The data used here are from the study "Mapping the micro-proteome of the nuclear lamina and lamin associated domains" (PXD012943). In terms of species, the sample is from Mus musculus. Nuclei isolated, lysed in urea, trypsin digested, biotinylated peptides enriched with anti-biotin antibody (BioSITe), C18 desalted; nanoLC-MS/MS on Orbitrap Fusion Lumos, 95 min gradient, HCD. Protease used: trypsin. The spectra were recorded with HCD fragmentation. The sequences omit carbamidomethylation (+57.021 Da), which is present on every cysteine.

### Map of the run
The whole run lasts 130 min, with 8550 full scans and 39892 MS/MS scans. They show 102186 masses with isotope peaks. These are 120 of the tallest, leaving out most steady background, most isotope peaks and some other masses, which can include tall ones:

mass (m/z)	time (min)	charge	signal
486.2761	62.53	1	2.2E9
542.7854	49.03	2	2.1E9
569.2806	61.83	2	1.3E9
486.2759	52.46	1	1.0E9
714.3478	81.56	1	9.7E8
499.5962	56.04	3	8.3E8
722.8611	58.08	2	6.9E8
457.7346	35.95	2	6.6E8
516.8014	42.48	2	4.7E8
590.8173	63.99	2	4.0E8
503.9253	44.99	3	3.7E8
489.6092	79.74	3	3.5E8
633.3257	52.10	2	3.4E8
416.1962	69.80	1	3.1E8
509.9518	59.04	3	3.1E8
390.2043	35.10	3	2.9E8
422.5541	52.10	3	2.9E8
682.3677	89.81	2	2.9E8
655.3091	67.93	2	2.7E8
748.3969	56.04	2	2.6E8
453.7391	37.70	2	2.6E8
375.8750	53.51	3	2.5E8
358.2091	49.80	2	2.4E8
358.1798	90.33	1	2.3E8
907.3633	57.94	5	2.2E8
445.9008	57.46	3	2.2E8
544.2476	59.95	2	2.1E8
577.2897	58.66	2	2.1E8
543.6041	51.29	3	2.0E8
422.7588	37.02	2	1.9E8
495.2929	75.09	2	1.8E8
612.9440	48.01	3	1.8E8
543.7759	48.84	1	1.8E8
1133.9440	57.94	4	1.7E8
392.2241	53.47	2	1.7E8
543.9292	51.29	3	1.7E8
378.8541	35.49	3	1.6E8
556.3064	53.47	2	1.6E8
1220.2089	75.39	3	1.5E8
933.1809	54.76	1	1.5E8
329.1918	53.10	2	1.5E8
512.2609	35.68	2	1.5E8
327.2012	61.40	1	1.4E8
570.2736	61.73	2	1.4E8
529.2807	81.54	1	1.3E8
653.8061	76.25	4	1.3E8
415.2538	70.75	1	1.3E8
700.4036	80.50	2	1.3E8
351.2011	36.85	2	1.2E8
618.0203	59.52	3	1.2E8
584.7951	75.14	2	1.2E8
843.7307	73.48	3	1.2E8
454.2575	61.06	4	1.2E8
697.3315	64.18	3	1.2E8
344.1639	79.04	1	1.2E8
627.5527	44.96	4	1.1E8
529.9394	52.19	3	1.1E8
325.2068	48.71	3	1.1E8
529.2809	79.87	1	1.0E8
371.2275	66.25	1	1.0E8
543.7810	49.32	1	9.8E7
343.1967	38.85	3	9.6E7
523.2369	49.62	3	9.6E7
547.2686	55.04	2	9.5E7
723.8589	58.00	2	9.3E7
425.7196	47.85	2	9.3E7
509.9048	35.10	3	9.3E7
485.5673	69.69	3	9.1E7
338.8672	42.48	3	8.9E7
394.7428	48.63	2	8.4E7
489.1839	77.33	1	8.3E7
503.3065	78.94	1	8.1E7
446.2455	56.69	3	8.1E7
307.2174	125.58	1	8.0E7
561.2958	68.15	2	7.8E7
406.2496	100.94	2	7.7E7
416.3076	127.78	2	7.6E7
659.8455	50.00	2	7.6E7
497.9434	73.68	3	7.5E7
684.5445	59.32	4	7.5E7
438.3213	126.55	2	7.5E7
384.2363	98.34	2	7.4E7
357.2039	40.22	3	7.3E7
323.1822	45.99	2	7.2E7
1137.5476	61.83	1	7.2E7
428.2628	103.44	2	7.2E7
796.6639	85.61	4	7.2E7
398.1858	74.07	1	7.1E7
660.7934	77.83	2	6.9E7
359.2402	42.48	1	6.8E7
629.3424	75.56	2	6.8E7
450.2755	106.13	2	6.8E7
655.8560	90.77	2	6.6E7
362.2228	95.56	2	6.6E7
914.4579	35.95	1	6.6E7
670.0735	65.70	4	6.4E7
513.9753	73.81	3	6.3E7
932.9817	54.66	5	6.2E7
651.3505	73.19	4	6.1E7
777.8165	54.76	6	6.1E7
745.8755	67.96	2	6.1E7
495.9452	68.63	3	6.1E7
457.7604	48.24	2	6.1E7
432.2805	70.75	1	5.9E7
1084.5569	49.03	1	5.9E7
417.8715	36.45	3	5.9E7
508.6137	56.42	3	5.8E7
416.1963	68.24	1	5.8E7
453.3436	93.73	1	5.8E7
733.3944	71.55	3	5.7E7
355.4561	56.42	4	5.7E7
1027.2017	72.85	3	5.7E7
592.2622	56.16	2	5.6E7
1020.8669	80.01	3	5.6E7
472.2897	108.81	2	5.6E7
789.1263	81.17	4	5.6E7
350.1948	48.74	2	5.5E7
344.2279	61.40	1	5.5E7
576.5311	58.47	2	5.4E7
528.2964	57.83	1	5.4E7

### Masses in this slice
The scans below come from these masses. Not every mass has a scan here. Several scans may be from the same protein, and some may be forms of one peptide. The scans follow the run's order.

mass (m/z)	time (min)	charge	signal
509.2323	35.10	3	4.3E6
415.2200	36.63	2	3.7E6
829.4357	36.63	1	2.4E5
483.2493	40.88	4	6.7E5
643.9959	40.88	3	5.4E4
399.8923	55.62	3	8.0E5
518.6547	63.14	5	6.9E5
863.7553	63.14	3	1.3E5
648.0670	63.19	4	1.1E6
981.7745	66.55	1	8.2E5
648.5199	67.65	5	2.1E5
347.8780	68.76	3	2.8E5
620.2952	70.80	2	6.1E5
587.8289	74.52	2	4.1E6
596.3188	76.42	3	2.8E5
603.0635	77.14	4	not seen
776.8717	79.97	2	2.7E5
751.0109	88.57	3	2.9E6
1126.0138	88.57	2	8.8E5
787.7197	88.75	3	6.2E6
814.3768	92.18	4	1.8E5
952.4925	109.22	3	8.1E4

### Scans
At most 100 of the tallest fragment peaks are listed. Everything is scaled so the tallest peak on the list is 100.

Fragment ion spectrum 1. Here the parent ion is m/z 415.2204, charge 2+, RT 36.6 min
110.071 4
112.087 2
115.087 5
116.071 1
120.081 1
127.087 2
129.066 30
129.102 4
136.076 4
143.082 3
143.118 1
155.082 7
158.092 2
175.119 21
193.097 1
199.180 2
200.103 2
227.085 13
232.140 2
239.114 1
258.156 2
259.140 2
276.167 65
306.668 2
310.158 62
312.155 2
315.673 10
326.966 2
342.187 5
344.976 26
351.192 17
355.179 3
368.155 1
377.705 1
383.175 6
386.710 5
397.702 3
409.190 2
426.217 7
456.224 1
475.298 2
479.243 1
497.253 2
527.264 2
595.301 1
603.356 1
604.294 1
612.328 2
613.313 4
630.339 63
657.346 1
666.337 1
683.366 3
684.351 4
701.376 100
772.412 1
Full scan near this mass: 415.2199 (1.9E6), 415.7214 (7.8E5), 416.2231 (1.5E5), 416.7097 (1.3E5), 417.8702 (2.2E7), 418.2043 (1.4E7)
Candidate: GAAGFPGPR
Conf.: very likely, 90%
Annotation: 112.087 (R-NH3 immonium); 115.087 (internal-AA-CO); 120.081 (F immonium); 127.087 (internal-PG-CO); 129.066 (b2); 143.082 (internal-AA); 155.082 (internal-PG); 158.092 (y1-NH3); 175.119 (y1); 200.103 (b3); 239.114 (b4-H2O); 315.673 (y6++); 351.192 (y7++); 386.710 (y8++); 613.313 (y6-NH3); 630.339 (y6); 684.351 (y7-NH3); 701.376 (y7); 772.412 (y8)

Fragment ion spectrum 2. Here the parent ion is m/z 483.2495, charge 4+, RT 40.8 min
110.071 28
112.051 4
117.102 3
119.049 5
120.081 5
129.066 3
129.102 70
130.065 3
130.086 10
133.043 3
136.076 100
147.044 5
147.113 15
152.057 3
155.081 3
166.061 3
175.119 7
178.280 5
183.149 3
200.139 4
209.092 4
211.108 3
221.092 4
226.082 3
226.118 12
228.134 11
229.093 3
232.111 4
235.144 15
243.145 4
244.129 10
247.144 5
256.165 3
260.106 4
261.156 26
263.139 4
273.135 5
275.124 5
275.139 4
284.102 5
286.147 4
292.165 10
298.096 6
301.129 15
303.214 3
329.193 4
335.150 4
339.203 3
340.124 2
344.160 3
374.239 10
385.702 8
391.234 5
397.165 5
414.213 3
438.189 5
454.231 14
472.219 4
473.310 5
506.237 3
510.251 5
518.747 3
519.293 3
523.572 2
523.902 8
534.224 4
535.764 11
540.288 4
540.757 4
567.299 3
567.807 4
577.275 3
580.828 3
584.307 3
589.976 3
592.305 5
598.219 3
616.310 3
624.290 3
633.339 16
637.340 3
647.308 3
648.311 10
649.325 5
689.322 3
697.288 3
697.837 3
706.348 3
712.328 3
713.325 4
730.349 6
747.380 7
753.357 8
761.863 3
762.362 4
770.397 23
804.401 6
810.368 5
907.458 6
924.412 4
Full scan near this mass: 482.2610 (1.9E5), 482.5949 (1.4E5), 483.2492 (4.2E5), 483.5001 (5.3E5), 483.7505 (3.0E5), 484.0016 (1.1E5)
Candidate: YKVQNNLYHHCVINK
Conf.: near certain, 99%
Annotation: 110.071 (H immonium); 129.102 (y1-H2O); 130.086 (y1-NH3); 133.043 (C(cam) immonium); 136.076 (Y immonium); 147.113 (y1); 200.139 (internal-VQ-CO); 228.134 (internal-VQ); 229.093 (internal-NN); 232.111 (internal-CV-CO); 243.145 (y2-H2O); 244.129 (y2-NH3); 260.106 (internal-CV); 261.156 (y2); 273.135 (internal-YH-CO); 275.124 (internal-HH); 275.139 (b2-NH3); 292.165 (b2); 298.096 (internal-HC); 301.129 (internal-YH); 374.239 (y3); 385.702 (y6++); 391.234 (b3); 397.165 (internal-HCV); 414.213 (internal-LYH); 438.189 (internal-YHH); 454.231 (y7++); 473.310 (y4); 510.251 (internal-HCVI); 519.293 (b4); 534.224 (internal-HHCV); 535.764 (y8++); 592.305 (y9++); 598.219 (internal-YHHC); 616.310 (b5-NH3); 633.339 (b5); 649.325 (b10++); 697.837 (y11-NH3++); 706.348 (y11++); 730.349 (b6-NH3); 747.380 (b6); 761.863 (y12-NH3++); 762.362 (y12-NH3++ iso1); 770.397 (y6); 907.458 (y7)

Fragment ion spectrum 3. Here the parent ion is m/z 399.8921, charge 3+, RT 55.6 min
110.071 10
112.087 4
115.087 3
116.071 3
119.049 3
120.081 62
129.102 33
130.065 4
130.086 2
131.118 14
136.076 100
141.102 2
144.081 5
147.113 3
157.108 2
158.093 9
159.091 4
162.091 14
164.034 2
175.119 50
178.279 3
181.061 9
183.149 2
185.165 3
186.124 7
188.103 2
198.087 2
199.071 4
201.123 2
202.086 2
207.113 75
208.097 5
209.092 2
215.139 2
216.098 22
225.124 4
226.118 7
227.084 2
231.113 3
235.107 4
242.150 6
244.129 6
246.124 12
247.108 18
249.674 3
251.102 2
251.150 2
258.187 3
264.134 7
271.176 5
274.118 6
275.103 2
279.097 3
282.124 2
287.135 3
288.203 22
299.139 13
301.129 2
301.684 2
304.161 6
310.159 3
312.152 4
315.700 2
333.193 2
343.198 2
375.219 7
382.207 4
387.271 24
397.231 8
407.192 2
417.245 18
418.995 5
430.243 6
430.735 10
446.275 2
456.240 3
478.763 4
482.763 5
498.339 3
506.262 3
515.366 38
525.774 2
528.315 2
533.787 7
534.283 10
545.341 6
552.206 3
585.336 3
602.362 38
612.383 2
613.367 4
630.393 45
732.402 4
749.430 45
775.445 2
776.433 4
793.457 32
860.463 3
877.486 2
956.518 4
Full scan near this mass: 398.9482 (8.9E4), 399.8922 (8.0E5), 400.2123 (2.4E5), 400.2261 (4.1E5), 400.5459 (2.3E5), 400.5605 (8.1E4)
Candidate: LQYYDKVLR
Conf.: near certain, 99%
Annotation: 112.087 (R-NH3 immonium); 136.076 (Y immonium); 157.108 (y1-H2O); 158.093 (y1-NH3); 175.119 (y1); 225.124 (b2-NH3); 242.150 (b2); 249.674 (y4-NH3++); 258.187 (y4++); 271.176 (y2-NH3); 288.203 (y2); 315.700 (y5++); 343.198 (internal-DKV); 387.271 (y3); 397.231 (y6++); 407.192 (internal-YDK); 478.763 (y7++); 498.339 (y4-NH3); 506.262 (internal-YDKV); 515.366 (y4); 533.787 (y8-H2O++); 534.283 (y8-NH3++); 612.383 (y5-H2O); 613.367 (y5-NH3); 630.393 (y5); 775.445 (y6-H2O); 776.433 (y6-NH3); 793.457 (y6); 956.518 (y7)
Probable second peptide in the scan: SFSQFGKLER [z=3] - 235.107 (b2); 304.161 (y2); 417.245 (y3); 545.341 (y4); 602.362 (y5); 749.430 (y6); 877.486 (y7)

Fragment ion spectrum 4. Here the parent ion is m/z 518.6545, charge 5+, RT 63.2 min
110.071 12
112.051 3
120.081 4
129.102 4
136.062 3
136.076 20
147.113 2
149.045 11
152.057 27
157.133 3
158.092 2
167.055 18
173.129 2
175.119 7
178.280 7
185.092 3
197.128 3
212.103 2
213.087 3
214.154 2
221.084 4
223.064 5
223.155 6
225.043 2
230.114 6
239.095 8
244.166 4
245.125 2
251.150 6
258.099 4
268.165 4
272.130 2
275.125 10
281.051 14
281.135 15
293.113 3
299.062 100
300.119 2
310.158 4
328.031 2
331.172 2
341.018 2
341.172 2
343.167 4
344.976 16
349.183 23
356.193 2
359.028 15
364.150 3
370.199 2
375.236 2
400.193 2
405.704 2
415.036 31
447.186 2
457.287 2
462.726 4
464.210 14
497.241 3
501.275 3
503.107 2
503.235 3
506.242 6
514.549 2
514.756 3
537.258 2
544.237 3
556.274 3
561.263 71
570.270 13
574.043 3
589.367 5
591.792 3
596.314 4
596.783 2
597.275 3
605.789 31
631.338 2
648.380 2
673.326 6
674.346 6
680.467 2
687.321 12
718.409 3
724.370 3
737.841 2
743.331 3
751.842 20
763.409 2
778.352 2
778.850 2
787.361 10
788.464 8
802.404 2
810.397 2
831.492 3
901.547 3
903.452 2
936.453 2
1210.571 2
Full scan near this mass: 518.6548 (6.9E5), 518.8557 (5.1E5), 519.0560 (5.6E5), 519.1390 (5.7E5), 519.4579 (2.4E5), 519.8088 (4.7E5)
Candidate: HHLDLGHNSQAYEALTQIPDSSR
Conf.: near certain, 99%
Annotation: 110.071 (H immonium); 136.076 (Y immonium); 158.092 (y1-NH3); 175.119 (y1); 185.092 (internal-PD-CO); 212.103 (internal-TQ-H2O); 213.087 (internal-PD); 223.155 (internal-HL-CO); 230.114 (internal-TQ); 245.125 (y2-NH3); 251.150 (internal-HL); 272.130 (y5-H2O++); 275.125 (b2); 281.135 (y5++); 293.113 (internal-YE); 300.119 (internal-PDS); 331.172 (y3-H2O); 349.183 (y3); 364.150 (internal-AYE); 370.199 (b3-H2O); 405.704 (b7++); 447.186 (y4-NH3); 462.726 (b8++); 464.210 (y4); 497.241 (b9-H2O++); 503.235 (b4); 506.242 (b9++); 544.237 (y5-NH3); 561.263 (y5); 570.270 (b10++); 596.783 (b11-H2O++); 597.275 (b11-NH3++); 605.789 (b11++); 674.346 (y6); 687.321 (b12++); 743.331 (b13-NH3++); 751.842 (b13++); 778.352 (b14-H2O++); 778.850 (b14-NH3++); 787.361 (b14++); 802.404 (y7); 810.397 (b7); 903.452 (y8); 1210.571 (b11)

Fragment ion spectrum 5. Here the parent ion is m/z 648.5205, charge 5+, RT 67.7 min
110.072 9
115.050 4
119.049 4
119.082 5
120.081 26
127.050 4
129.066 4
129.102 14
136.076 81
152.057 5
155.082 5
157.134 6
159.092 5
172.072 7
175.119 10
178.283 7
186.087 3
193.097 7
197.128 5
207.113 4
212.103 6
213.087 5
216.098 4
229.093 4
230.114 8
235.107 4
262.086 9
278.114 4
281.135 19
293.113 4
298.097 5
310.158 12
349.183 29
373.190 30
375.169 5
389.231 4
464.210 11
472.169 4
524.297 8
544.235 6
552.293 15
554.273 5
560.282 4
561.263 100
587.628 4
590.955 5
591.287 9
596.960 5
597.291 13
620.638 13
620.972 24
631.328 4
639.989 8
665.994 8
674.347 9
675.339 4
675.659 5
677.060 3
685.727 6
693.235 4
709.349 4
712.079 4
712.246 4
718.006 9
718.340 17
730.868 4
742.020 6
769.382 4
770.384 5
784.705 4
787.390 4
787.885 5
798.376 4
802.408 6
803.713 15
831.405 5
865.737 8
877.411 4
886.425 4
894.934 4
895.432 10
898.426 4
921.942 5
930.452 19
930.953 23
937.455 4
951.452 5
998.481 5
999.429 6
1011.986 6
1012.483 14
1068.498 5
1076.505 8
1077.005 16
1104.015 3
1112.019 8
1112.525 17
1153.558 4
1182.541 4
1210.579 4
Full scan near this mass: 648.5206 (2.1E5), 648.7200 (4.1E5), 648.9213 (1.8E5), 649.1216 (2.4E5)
Against scan 4, the neutral mass is about 649.33 Da heavier. The peaks in common include scan 4's y1, y3, y4, y5, y5++, y6 and y7. Shifted by that mass, divided by the ion's charge: that scan's b10++ to 894.934 (b15++ here), b11++ to 930.452 (b16++ here), b12++ to 1011.986 (b17++ here), b13++ to 1076.505 (b18++ here), b14++ to 1112.019 (b19++ here).
Candidate: TCIFKHHLDLGHNSQAYEALTQIPDSSR
Conf.: near certain, 99%
Annotation: 110.072 (H immonium); 120.081 (F immonium); 136.076 (Y immonium); 175.119 (y1); 207.113 (internal-AY-CO); 212.103 (internal-TQ-H2O); 213.087 (internal-PD); 216.098 (internal-SQ); 230.114 (internal-TQ); 235.107 (internal-AY); 262.086 (b2); 281.135 (y5++); 293.113 (internal-YE); 349.183 (y3); 375.169 (b3); 464.210 (y4); 544.235 (y5-NH3); 554.273 (b14+++); 561.263 (y5); 596.960 (b15+++); 620.638 (b16+++); 620.972 (b16+++ iso1); 674.347 (y6); 718.006 (b18+++); 718.340 (b18+++ iso1); 769.382 (b6-H2O); 787.390 (b6); 802.408 (y7); 886.425 (y8-NH3); 894.934 (b15++); 921.942 (b16-NH3++); 930.452 (b16++); 930.953 (b16++ iso1); 1011.986 (b17++); 1012.483 (b17++ iso1); 1076.505 (b18++); 1077.005 (b18++ iso1); 1112.019 (b19++); 1112.525 (b19++ iso1); 1210.579 (b21-NH3++)

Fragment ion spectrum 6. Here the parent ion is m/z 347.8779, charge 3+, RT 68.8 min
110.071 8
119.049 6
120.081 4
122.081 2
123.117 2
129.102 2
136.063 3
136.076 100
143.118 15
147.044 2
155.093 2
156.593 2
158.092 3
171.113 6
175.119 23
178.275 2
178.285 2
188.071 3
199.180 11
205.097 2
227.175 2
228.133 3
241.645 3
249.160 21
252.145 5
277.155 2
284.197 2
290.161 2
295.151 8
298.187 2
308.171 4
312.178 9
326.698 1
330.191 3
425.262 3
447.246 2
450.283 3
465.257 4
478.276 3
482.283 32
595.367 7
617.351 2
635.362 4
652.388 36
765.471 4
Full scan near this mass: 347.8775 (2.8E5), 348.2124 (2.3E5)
Candidate: YLLGLGLHR
Conf.: near certain, 99%
Annotation: 110.071 (H immonium); 136.076 (Y immonium); 143.118 (internal-LG-CO); 156.593 (y2++); 158.092 (y1-NH3); 171.113 (internal-LG); 175.119 (y1); 199.180 (internal-LL-CO); 227.175 (internal-LL); 228.133 (internal-GLG); 241.645 (y4++); 249.160 (a2); 277.155 (b2); 284.197 (internal-LLG); 295.151 (y2-NH3); 298.187 (y5++); 308.171 (internal-GLH); 312.178 (y2); 326.698 (y6++); 425.262 (y3); 465.257 (y4-NH3); 482.283 (y4); 595.367 (y5); 635.362 (y6-NH3); 652.388 (y6); 765.471 (y7)

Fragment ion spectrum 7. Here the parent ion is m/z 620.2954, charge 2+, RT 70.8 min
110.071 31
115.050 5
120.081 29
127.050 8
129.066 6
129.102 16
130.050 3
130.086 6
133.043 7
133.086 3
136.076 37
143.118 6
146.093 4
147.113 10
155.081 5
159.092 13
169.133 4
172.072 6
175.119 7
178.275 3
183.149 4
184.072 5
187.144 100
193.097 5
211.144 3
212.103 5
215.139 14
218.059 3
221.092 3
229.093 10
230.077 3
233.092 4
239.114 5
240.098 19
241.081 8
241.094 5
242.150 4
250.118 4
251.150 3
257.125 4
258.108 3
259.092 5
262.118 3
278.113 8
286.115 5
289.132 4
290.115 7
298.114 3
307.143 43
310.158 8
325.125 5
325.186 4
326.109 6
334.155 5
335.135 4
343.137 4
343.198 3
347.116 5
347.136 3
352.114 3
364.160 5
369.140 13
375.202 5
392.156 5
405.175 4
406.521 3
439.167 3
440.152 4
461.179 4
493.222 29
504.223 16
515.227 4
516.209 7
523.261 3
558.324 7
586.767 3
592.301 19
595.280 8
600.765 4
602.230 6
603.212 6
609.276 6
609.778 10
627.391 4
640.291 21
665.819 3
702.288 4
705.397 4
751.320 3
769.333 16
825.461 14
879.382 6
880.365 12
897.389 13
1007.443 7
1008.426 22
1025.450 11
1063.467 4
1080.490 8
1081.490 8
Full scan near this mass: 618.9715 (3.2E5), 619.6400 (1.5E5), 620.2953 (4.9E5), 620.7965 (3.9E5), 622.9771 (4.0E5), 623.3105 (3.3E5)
Candidate: TLQQEFWCK
Conf.: near certain, 99%
Annotation: 120.081 (F immonium); 129.102 (y1-H2O); 130.086 (y1-NH3); 133.043 (C(cam) immonium); 147.113 (y1); 159.092 (W immonium); 187.144 (a2); 215.139 (b2); 240.098 (internal-QE-H2O); 242.150 (internal-LQ); 257.125 (internal-QQ); 258.108 (internal-QE); 289.132 (y2-H2O); 290.115 (y2-NH3); 307.143 (y2); 325.186 (b3-H2O); 334.155 (internal-FW); 343.198 (b3); 347.116 (internal-WC); 405.175 (internal-QEF); 493.222 (y3); 504.223 (y7-H2O++); 640.291 (y4); 751.320 (y5-H2O); 769.333 (y5); 879.382 (y6-H2O); 880.365 (y6-NH3); 897.389 (y6); 1007.443 (y7-H2O); 1008.426 (y7-NH3); 1025.450 (y7)

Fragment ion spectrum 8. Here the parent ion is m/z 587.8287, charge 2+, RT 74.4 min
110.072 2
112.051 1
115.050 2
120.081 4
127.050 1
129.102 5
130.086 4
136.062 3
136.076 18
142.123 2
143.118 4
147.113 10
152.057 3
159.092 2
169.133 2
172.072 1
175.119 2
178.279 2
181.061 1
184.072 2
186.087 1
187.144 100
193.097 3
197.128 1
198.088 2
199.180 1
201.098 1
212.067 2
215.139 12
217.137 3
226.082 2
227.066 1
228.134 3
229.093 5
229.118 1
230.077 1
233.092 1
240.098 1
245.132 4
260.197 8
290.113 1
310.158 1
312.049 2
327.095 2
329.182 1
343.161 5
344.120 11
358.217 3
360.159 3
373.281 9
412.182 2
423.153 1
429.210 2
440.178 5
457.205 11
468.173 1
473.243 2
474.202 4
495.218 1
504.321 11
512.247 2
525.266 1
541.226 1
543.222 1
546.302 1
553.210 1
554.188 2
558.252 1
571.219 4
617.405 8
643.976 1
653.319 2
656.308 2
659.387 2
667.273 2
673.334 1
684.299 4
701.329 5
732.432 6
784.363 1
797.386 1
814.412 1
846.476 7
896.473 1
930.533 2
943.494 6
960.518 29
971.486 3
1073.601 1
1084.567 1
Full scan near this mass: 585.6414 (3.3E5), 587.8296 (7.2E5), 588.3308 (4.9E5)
Candidate: TLNNDIMLIK
Conf.: near certain, 99%
Annotation: 129.102 (y1-H2O); 130.086 (y1-NH3); 147.113 (y1); 187.144 (a2); 197.128 (b2-H2O); 201.098 (internal-NN-CO); 215.139 (b2); 217.137 (internal-IM-CO); 228.134 (internal-LN); 229.093 (internal-NN); 229.118 (internal-DI); 230.077 (internal-ND); 245.132 (internal-IM); 260.197 (y2); 329.182 (b3); 343.161 (internal-NDI); 344.120 (internal-NND); 358.217 (internal-IML); 360.159 (internal-DIM); 373.281 (y3); 457.205 (internal-LNND); 473.243 (internal-DIML); 474.202 (internal-NDIM); 504.321 (y4); 541.226 (b5-NH3); 558.252 (b5); 617.405 (y5); 653.319 (b6-H2O); 732.432 (y6); 784.363 (b7-H2O); 846.476 (y7); 943.494 (y8-NH3); 960.518 (y8); 1073.601 (y9)

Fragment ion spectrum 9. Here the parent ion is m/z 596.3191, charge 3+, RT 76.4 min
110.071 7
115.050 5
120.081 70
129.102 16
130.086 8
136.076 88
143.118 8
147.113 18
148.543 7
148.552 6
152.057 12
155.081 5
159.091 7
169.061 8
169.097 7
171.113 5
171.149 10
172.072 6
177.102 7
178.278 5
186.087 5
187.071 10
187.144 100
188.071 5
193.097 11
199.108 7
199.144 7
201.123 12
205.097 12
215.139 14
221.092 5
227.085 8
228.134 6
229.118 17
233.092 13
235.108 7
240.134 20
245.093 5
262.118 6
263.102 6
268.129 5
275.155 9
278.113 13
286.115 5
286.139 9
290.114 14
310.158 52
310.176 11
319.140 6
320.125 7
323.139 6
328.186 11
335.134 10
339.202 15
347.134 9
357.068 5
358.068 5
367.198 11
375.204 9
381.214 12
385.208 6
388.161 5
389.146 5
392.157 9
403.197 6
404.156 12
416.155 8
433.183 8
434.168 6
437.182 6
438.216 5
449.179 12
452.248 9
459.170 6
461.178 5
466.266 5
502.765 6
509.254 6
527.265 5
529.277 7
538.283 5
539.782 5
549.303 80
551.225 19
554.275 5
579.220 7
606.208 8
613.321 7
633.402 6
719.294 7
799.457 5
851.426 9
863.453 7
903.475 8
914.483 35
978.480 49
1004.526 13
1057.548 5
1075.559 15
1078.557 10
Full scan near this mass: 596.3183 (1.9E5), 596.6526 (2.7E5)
Candidate: EGVVVEVATK[Biotin]PAAYK
Conf.: very likely, 90%
Annotation: 129.102 (y1-H2O); 130.086 (y1-NH3); 136.076 (Y immonium); 147.113 (y1); 169.061 (b2-H2O); 187.071 (b2); 240.134 (internal-PAA); 268.129 (b3-H2O); 275.155 (y5++); 286.139 (b3); 310.176 (y2); 328.186 (internal-VVE); 367.198 (b4-H2O); 381.214 (y3); 385.208 (b4); 403.197 (internal-PAAY); 452.248 (y4); 466.266 (b5-H2O); 502.765 (y7++); 509.254 (internal-ATK[Biotin]-H2O); 527.265 (internal-ATK[Biotin]); 529.277 (y8-H2O++); 538.283 (y8++); 549.303 (y5); 613.321 (b6); 903.475 (y6); 1004.526 (y7); 1057.548 (y8-H2O); 1075.559 (y8)

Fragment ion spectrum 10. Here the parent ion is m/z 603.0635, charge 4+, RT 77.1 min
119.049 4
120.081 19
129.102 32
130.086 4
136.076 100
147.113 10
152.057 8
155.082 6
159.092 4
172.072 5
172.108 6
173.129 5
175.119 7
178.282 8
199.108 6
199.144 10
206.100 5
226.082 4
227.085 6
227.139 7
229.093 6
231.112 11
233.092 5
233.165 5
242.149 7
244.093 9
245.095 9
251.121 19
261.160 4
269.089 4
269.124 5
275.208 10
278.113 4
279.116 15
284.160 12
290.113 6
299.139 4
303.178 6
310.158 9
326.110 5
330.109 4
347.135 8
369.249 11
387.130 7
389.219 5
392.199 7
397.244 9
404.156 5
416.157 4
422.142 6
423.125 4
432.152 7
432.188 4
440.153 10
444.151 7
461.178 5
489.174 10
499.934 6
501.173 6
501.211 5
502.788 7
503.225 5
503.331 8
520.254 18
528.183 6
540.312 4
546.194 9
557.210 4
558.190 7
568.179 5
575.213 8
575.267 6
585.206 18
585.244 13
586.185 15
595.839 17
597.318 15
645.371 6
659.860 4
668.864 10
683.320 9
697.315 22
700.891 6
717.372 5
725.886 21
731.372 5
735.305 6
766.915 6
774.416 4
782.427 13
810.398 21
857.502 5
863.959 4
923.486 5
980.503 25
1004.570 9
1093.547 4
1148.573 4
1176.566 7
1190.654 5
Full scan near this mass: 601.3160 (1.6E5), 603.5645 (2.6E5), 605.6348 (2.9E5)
Candidate: MFLQYYLNEQGDRVYTLKK
Conf.: near certain, 99%
Annotation: 120.081 (F immonium); 129.102 (y1-H2O); 130.086 (y1-NH3); 136.076 (Y immonium); 147.113 (y1); 251.121 (a2); 275.208 (y2); 279.116 (b2); 389.219 (internal-FLQ); 392.199 (b3); 520.254 (b4); 540.312 (y9++); 659.860 (y11-H2O++); 668.864 (y11++); 683.320 (b5); 717.372 (y12-NH3++); 725.886 (y12++); 782.427 (y13++); 863.959 (y14++); 1190.654 (y10-NH3)

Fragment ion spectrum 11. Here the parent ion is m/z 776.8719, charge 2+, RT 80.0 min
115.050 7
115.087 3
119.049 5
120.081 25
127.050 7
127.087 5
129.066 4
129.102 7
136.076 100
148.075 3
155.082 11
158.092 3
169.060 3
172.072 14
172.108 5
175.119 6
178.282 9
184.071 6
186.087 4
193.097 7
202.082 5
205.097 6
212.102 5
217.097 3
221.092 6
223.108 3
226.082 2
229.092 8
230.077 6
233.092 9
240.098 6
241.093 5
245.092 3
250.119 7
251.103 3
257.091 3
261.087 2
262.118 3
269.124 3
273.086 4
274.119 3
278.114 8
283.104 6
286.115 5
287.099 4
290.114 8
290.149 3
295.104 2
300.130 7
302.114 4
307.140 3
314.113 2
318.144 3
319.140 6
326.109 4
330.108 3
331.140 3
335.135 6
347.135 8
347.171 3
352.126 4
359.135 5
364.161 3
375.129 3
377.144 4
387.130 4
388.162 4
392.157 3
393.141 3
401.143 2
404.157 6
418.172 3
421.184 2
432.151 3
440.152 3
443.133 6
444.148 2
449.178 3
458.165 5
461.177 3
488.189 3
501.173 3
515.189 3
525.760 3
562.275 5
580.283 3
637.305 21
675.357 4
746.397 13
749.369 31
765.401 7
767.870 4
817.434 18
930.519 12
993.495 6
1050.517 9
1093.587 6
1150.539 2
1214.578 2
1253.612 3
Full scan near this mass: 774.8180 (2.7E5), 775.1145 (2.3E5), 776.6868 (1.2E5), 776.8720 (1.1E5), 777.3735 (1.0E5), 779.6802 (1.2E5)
Candidate: QGNCYLAAINCLR
Conf.: near certain, 99%
Annotation: 136.076 (Y immonium); 158.092 (a2); 169.060 (b2-NH3); 175.119 (y1); 186.087 (b2); 283.104 (b3-NH3); 300.130 (b3); 388.162 (internal-INC); 443.133 (b4-NH3); 562.275 (y4); 675.357 (y5); 746.397 (y6); 767.870 (parent-H2O++); 817.434 (y7); 930.519 (y8); 1093.587 (y9); 1253.612 (y10)

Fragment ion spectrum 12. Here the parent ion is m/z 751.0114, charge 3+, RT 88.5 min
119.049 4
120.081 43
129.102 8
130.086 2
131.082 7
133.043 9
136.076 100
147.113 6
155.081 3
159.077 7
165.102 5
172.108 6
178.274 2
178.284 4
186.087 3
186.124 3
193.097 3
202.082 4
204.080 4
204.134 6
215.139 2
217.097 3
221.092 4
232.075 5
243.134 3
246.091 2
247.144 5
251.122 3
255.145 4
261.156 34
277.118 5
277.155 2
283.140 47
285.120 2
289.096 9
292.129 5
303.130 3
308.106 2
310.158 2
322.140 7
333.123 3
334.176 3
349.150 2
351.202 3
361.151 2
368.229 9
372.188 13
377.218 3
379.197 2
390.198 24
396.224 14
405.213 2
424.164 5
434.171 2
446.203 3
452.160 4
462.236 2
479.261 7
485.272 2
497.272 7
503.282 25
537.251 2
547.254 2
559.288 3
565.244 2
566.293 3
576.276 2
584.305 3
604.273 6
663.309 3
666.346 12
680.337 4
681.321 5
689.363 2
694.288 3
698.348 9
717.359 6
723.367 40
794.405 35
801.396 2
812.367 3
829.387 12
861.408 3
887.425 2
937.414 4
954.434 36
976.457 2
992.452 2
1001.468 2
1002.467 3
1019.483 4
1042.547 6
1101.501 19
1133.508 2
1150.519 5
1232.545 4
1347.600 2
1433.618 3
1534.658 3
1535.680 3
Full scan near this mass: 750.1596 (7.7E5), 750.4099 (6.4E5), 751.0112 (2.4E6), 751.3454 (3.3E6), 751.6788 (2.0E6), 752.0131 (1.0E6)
Candidate: SAYPGQITSNMFCAGYLEGGK
Conf.: near certain, 99%
Annotation: 120.081 (F immonium); 129.102 (y1-H2O); 130.086 (y1-NH3); 131.082 (y3++); 133.043 (C(cam) immonium); 136.076 (Y immonium); 147.113 (y1); 155.081 (internal-PG); 159.077 (b2); 186.087 (internal-GQ); 186.124 (y2-H2O); 193.097 (internal-GY-CO); 202.082 (internal-SN); 204.080 (internal-CA-CO); 204.134 (y2); 215.139 (internal-IT); 221.092 (internal-GY); 232.075 (internal-CA); 243.134 (internal-LE); 246.091 (internal-NM); 261.156 (y3); 277.155 (internal-YL); 283.140 (internal-PGQ); 285.120 (internal-TSN-H2O); 289.096 (internal-CAG); 292.129 (internal-AGY); 303.130 (internal-TSN); 308.106 (internal-FC); 322.140 (b3); 333.123 (internal-SNM); 334.176 (internal-GYL); 372.188 (y4-H2O); 390.198 (y4); 396.224 (internal-PGQI); 405.213 (internal-AGYL); 434.171 (internal-TSNM); 446.203 (internal-YPGQ); 452.160 (internal-CAGY); 485.272 (y5-H2O); 497.272 (internal-PGQIT); 503.282 (y5); 576.276 (a6); 584.305 (internal-PGQITS); 604.273 (b6); 666.346 (y6); 689.363 (a7); 717.359 (b7); 723.367 (y7); 794.405 (y8); 887.425 (b9-H2O); 937.414 (y9-NH3); 954.434 (y9); 1001.468 (b10-H2O); 1002.467 (b10-H2O iso1); 1019.483 (b10); 1101.501 (y10); 1150.519 (b11); 1232.545 (y11); 1433.618 (y13); 1534.658 (y14)

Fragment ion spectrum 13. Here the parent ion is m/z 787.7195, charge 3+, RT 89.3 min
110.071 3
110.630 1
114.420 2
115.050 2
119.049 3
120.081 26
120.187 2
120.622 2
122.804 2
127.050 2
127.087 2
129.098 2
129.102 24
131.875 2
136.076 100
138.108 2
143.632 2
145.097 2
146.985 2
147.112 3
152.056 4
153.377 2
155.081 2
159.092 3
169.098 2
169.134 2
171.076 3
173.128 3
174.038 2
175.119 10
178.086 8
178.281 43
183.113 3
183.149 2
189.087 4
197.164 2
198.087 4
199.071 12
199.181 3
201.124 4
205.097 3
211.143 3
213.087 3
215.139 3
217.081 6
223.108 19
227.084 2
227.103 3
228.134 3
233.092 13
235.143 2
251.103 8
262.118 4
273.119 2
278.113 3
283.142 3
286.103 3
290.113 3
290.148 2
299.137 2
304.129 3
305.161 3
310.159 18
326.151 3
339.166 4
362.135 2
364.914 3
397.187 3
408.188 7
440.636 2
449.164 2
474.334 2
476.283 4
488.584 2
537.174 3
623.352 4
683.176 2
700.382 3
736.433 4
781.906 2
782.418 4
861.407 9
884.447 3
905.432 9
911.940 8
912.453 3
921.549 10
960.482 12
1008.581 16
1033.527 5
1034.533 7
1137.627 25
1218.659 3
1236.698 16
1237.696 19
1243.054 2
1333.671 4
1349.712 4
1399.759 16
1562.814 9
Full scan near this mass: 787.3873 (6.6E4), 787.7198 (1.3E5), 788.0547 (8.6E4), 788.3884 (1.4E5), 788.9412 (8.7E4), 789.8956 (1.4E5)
Candidate: YSESAGGFYYVESGKLFSITR
Conf.: near certain, 99%
Annotation: 115.050 (internal-GG); 120.081 (F immonium); 136.076 (Y immonium); 173.128 (internal-SI-CO); 175.119 (y1); 183.113 (internal-SI-H2O); 189.087 (internal-SE-CO); 199.071 (internal-SE-H2O); 201.124 (internal-SI); 205.097 (internal-GF); 215.139 (internal-IT); 217.081 (internal-SE); 223.108 (a2); 233.092 (b2-H2O); 251.103 (b2); 262.118 (internal-GGF); 273.119 (internal-SAGG); 362.135 (b3-H2O); 449.164 (b4-H2O); 476.283 (y4); 623.352 (y5); 700.382 (y12++); 736.433 (y6); 781.906 (y13++); 921.549 (y8); 1008.581 (y9); 1137.627 (y10); 1236.698 (y11); 1237.696 (y11 iso1); 1399.759 (y12); 1562.814 (y13)

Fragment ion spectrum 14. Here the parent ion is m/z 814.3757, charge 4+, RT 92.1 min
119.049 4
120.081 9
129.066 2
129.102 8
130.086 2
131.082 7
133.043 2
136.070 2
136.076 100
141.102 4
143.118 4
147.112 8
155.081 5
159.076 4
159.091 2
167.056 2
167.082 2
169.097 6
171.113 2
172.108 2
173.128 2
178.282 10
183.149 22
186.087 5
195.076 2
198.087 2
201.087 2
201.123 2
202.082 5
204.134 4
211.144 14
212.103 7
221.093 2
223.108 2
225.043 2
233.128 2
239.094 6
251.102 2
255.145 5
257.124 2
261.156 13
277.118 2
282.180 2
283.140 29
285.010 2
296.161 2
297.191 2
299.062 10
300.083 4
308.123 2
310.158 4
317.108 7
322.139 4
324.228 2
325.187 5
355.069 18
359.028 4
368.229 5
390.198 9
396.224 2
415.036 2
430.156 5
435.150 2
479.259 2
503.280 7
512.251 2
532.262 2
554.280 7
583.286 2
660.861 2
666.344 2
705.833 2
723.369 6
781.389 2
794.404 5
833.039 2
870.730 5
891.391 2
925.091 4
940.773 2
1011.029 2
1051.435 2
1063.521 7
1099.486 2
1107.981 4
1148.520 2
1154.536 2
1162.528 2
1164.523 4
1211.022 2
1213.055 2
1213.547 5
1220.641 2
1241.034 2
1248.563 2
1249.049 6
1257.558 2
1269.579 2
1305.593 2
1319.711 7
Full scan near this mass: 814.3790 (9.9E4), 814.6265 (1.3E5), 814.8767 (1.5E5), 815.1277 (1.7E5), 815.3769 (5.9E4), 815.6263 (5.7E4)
Against scan 12, this peptide measures about 1003.46 Da heavier. Shared peaks include that scan's y2, y3, y3++, y4, y5, y6, y7 and y8.
Candidate: PILSDSSCKSAYPGQITSNM[Oxidation]FCAGYLEGGK
Conf.: likely, 75%
Alternative assignments: PILSDSSCKSAYP[Oxidation]GQITSNMFCAGYLEGGK, long shot, 10%
The peaks do not settle the modification site.
Annotation for the leading candidate: 120.081 (F immonium); 129.066 (internal-AG); 129.102 (y1-H2O); 130.086 (y1-NH3); 131.082 (y3++); 133.043 (C(cam) immonium); 136.076 (Y immonium); 147.112 (y1); 155.081 (internal-PG); 159.076 (internal-SA); 173.128 (internal-LS-CO); 183.149 (a2); 186.087 (internal-GQ); 201.123 (internal-LS); 202.082 (internal-SN); 204.134 (y2); 211.144 (b2); 221.093 (internal-GY); 261.156 (y3); 283.140 (internal-PGQ); 322.139 (internal-SAY); 324.228 (b3); 390.198 (y4); 396.224 (internal-PGQI); 503.280 (y5); 666.344 (y6); 723.369 (y7); 794.404 (y8); 1257.558 (b23-H2O++)

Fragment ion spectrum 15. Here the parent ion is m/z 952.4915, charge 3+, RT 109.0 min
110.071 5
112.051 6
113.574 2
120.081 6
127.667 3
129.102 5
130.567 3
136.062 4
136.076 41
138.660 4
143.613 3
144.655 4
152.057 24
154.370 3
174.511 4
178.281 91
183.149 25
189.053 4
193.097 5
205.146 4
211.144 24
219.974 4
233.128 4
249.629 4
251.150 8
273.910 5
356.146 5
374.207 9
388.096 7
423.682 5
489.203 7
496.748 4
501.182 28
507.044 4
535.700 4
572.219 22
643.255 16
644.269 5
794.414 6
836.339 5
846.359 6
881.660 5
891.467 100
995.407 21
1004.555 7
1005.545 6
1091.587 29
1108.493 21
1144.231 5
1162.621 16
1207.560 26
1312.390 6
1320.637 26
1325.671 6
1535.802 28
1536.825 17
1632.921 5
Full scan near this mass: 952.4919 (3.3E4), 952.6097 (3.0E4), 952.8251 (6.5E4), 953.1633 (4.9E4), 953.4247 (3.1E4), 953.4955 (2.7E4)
Candidate: HLPDGCPSMLVLPLYASLPYSQQLR
Conf.: very likely, 90%
Annotation: 110.071 (H immonium); 136.076 (Y immonium); 183.149 (internal-LP-CO); 211.144 (internal-LP); 251.150 (b2); 374.207 (internal-PLY); 423.682 (b8-H2O++); 489.203 (b9-H2O++); 794.414 (y6); 846.359 (b8-H2O); 891.467 (y7); 995.407 (b9); 1004.555 (y8); 1091.587 (y9); 1108.493 (b10); 1162.621 (y10); 1207.560 (b11); 1320.637 (b12); 1325.671 (y11)

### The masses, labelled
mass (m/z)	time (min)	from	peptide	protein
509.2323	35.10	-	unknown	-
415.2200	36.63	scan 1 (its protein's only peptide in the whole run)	GAAGFPGPR	Col6a6 (rests on one peptide)
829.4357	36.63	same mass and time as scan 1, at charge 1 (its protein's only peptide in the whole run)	GAAGFPGPR	Col6a6 (rests on one peptide)
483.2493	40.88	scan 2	YKVQNNLYHHCVINK	Nup160
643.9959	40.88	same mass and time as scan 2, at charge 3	YKVQNNLYHHCVINK	Nup160
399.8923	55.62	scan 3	LQYYDKVLR	Nup160
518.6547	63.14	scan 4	HHLDLGHNSQAYEALTQIPDSSR	Nup160
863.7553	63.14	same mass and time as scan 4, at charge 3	HHLDLGHNSQAYEALTQIPDSSR	Nup160
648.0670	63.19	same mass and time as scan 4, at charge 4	HHLDLGHNSQAYEALTQIPDSSR	Nup160
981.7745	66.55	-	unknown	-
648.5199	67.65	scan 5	TCIFKHHLDLGHNSQAYEALTQIPDSSR	Nup160
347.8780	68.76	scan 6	YLLGLGLHR	Itpr3
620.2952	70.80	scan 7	TLQQEFWCK	Nup160
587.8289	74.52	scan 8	TLNNDIMLIK	PRSS1 of Bos taurus (or a close relative), a contaminant
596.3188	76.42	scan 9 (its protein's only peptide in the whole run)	EGVVVEVATK[Biotin]PAAYK	Cic (rests on one peptide)
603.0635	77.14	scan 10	MFLQYYLNEQGDRVYTLKK	Nop10
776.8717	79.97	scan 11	QGNCYLAAINCLR	Nup160
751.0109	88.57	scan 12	SAYPGQITSNMFCAGYLEGGK	PRSS1 of Bos taurus, a contaminant
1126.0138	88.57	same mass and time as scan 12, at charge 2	SAYPGQITSNMFCAGYLEGGK	PRSS1 of Bos taurus, a contaminant
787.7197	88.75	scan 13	YSESAGGFYYVESGKLFSITR	Nup160
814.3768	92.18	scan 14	PILSDSSCKSAYPGQITSNM[Oxidation]FCAGYLEGGK (site uncertain)	PRSS1 of Bos taurus, a contaminant
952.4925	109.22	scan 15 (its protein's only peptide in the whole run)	HLPDGCPSMLVLPLYASLPYSQQLR	Dhx33 (rests on one peptide)

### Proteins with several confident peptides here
- Scans 2, 3, 4, 5, 7, 11 and 13: 7 peptides of Nuclear pore complex protein Nup160 (Nup160, Q9Z0W3). These scans cover residues 45-65, 488-496, 926-934, 968-995, 1087-1099 and 1265-1279 of its 1402 residues.
- Scans 8, 12 and 14: 3 peptides of Serine protease 1 (PRSS1, P00760, Bos taurus), a common contaminant. These scans cover residues 103-112 and 164-193 of its 246 residues. 1 of the peptides could also come from a close relative.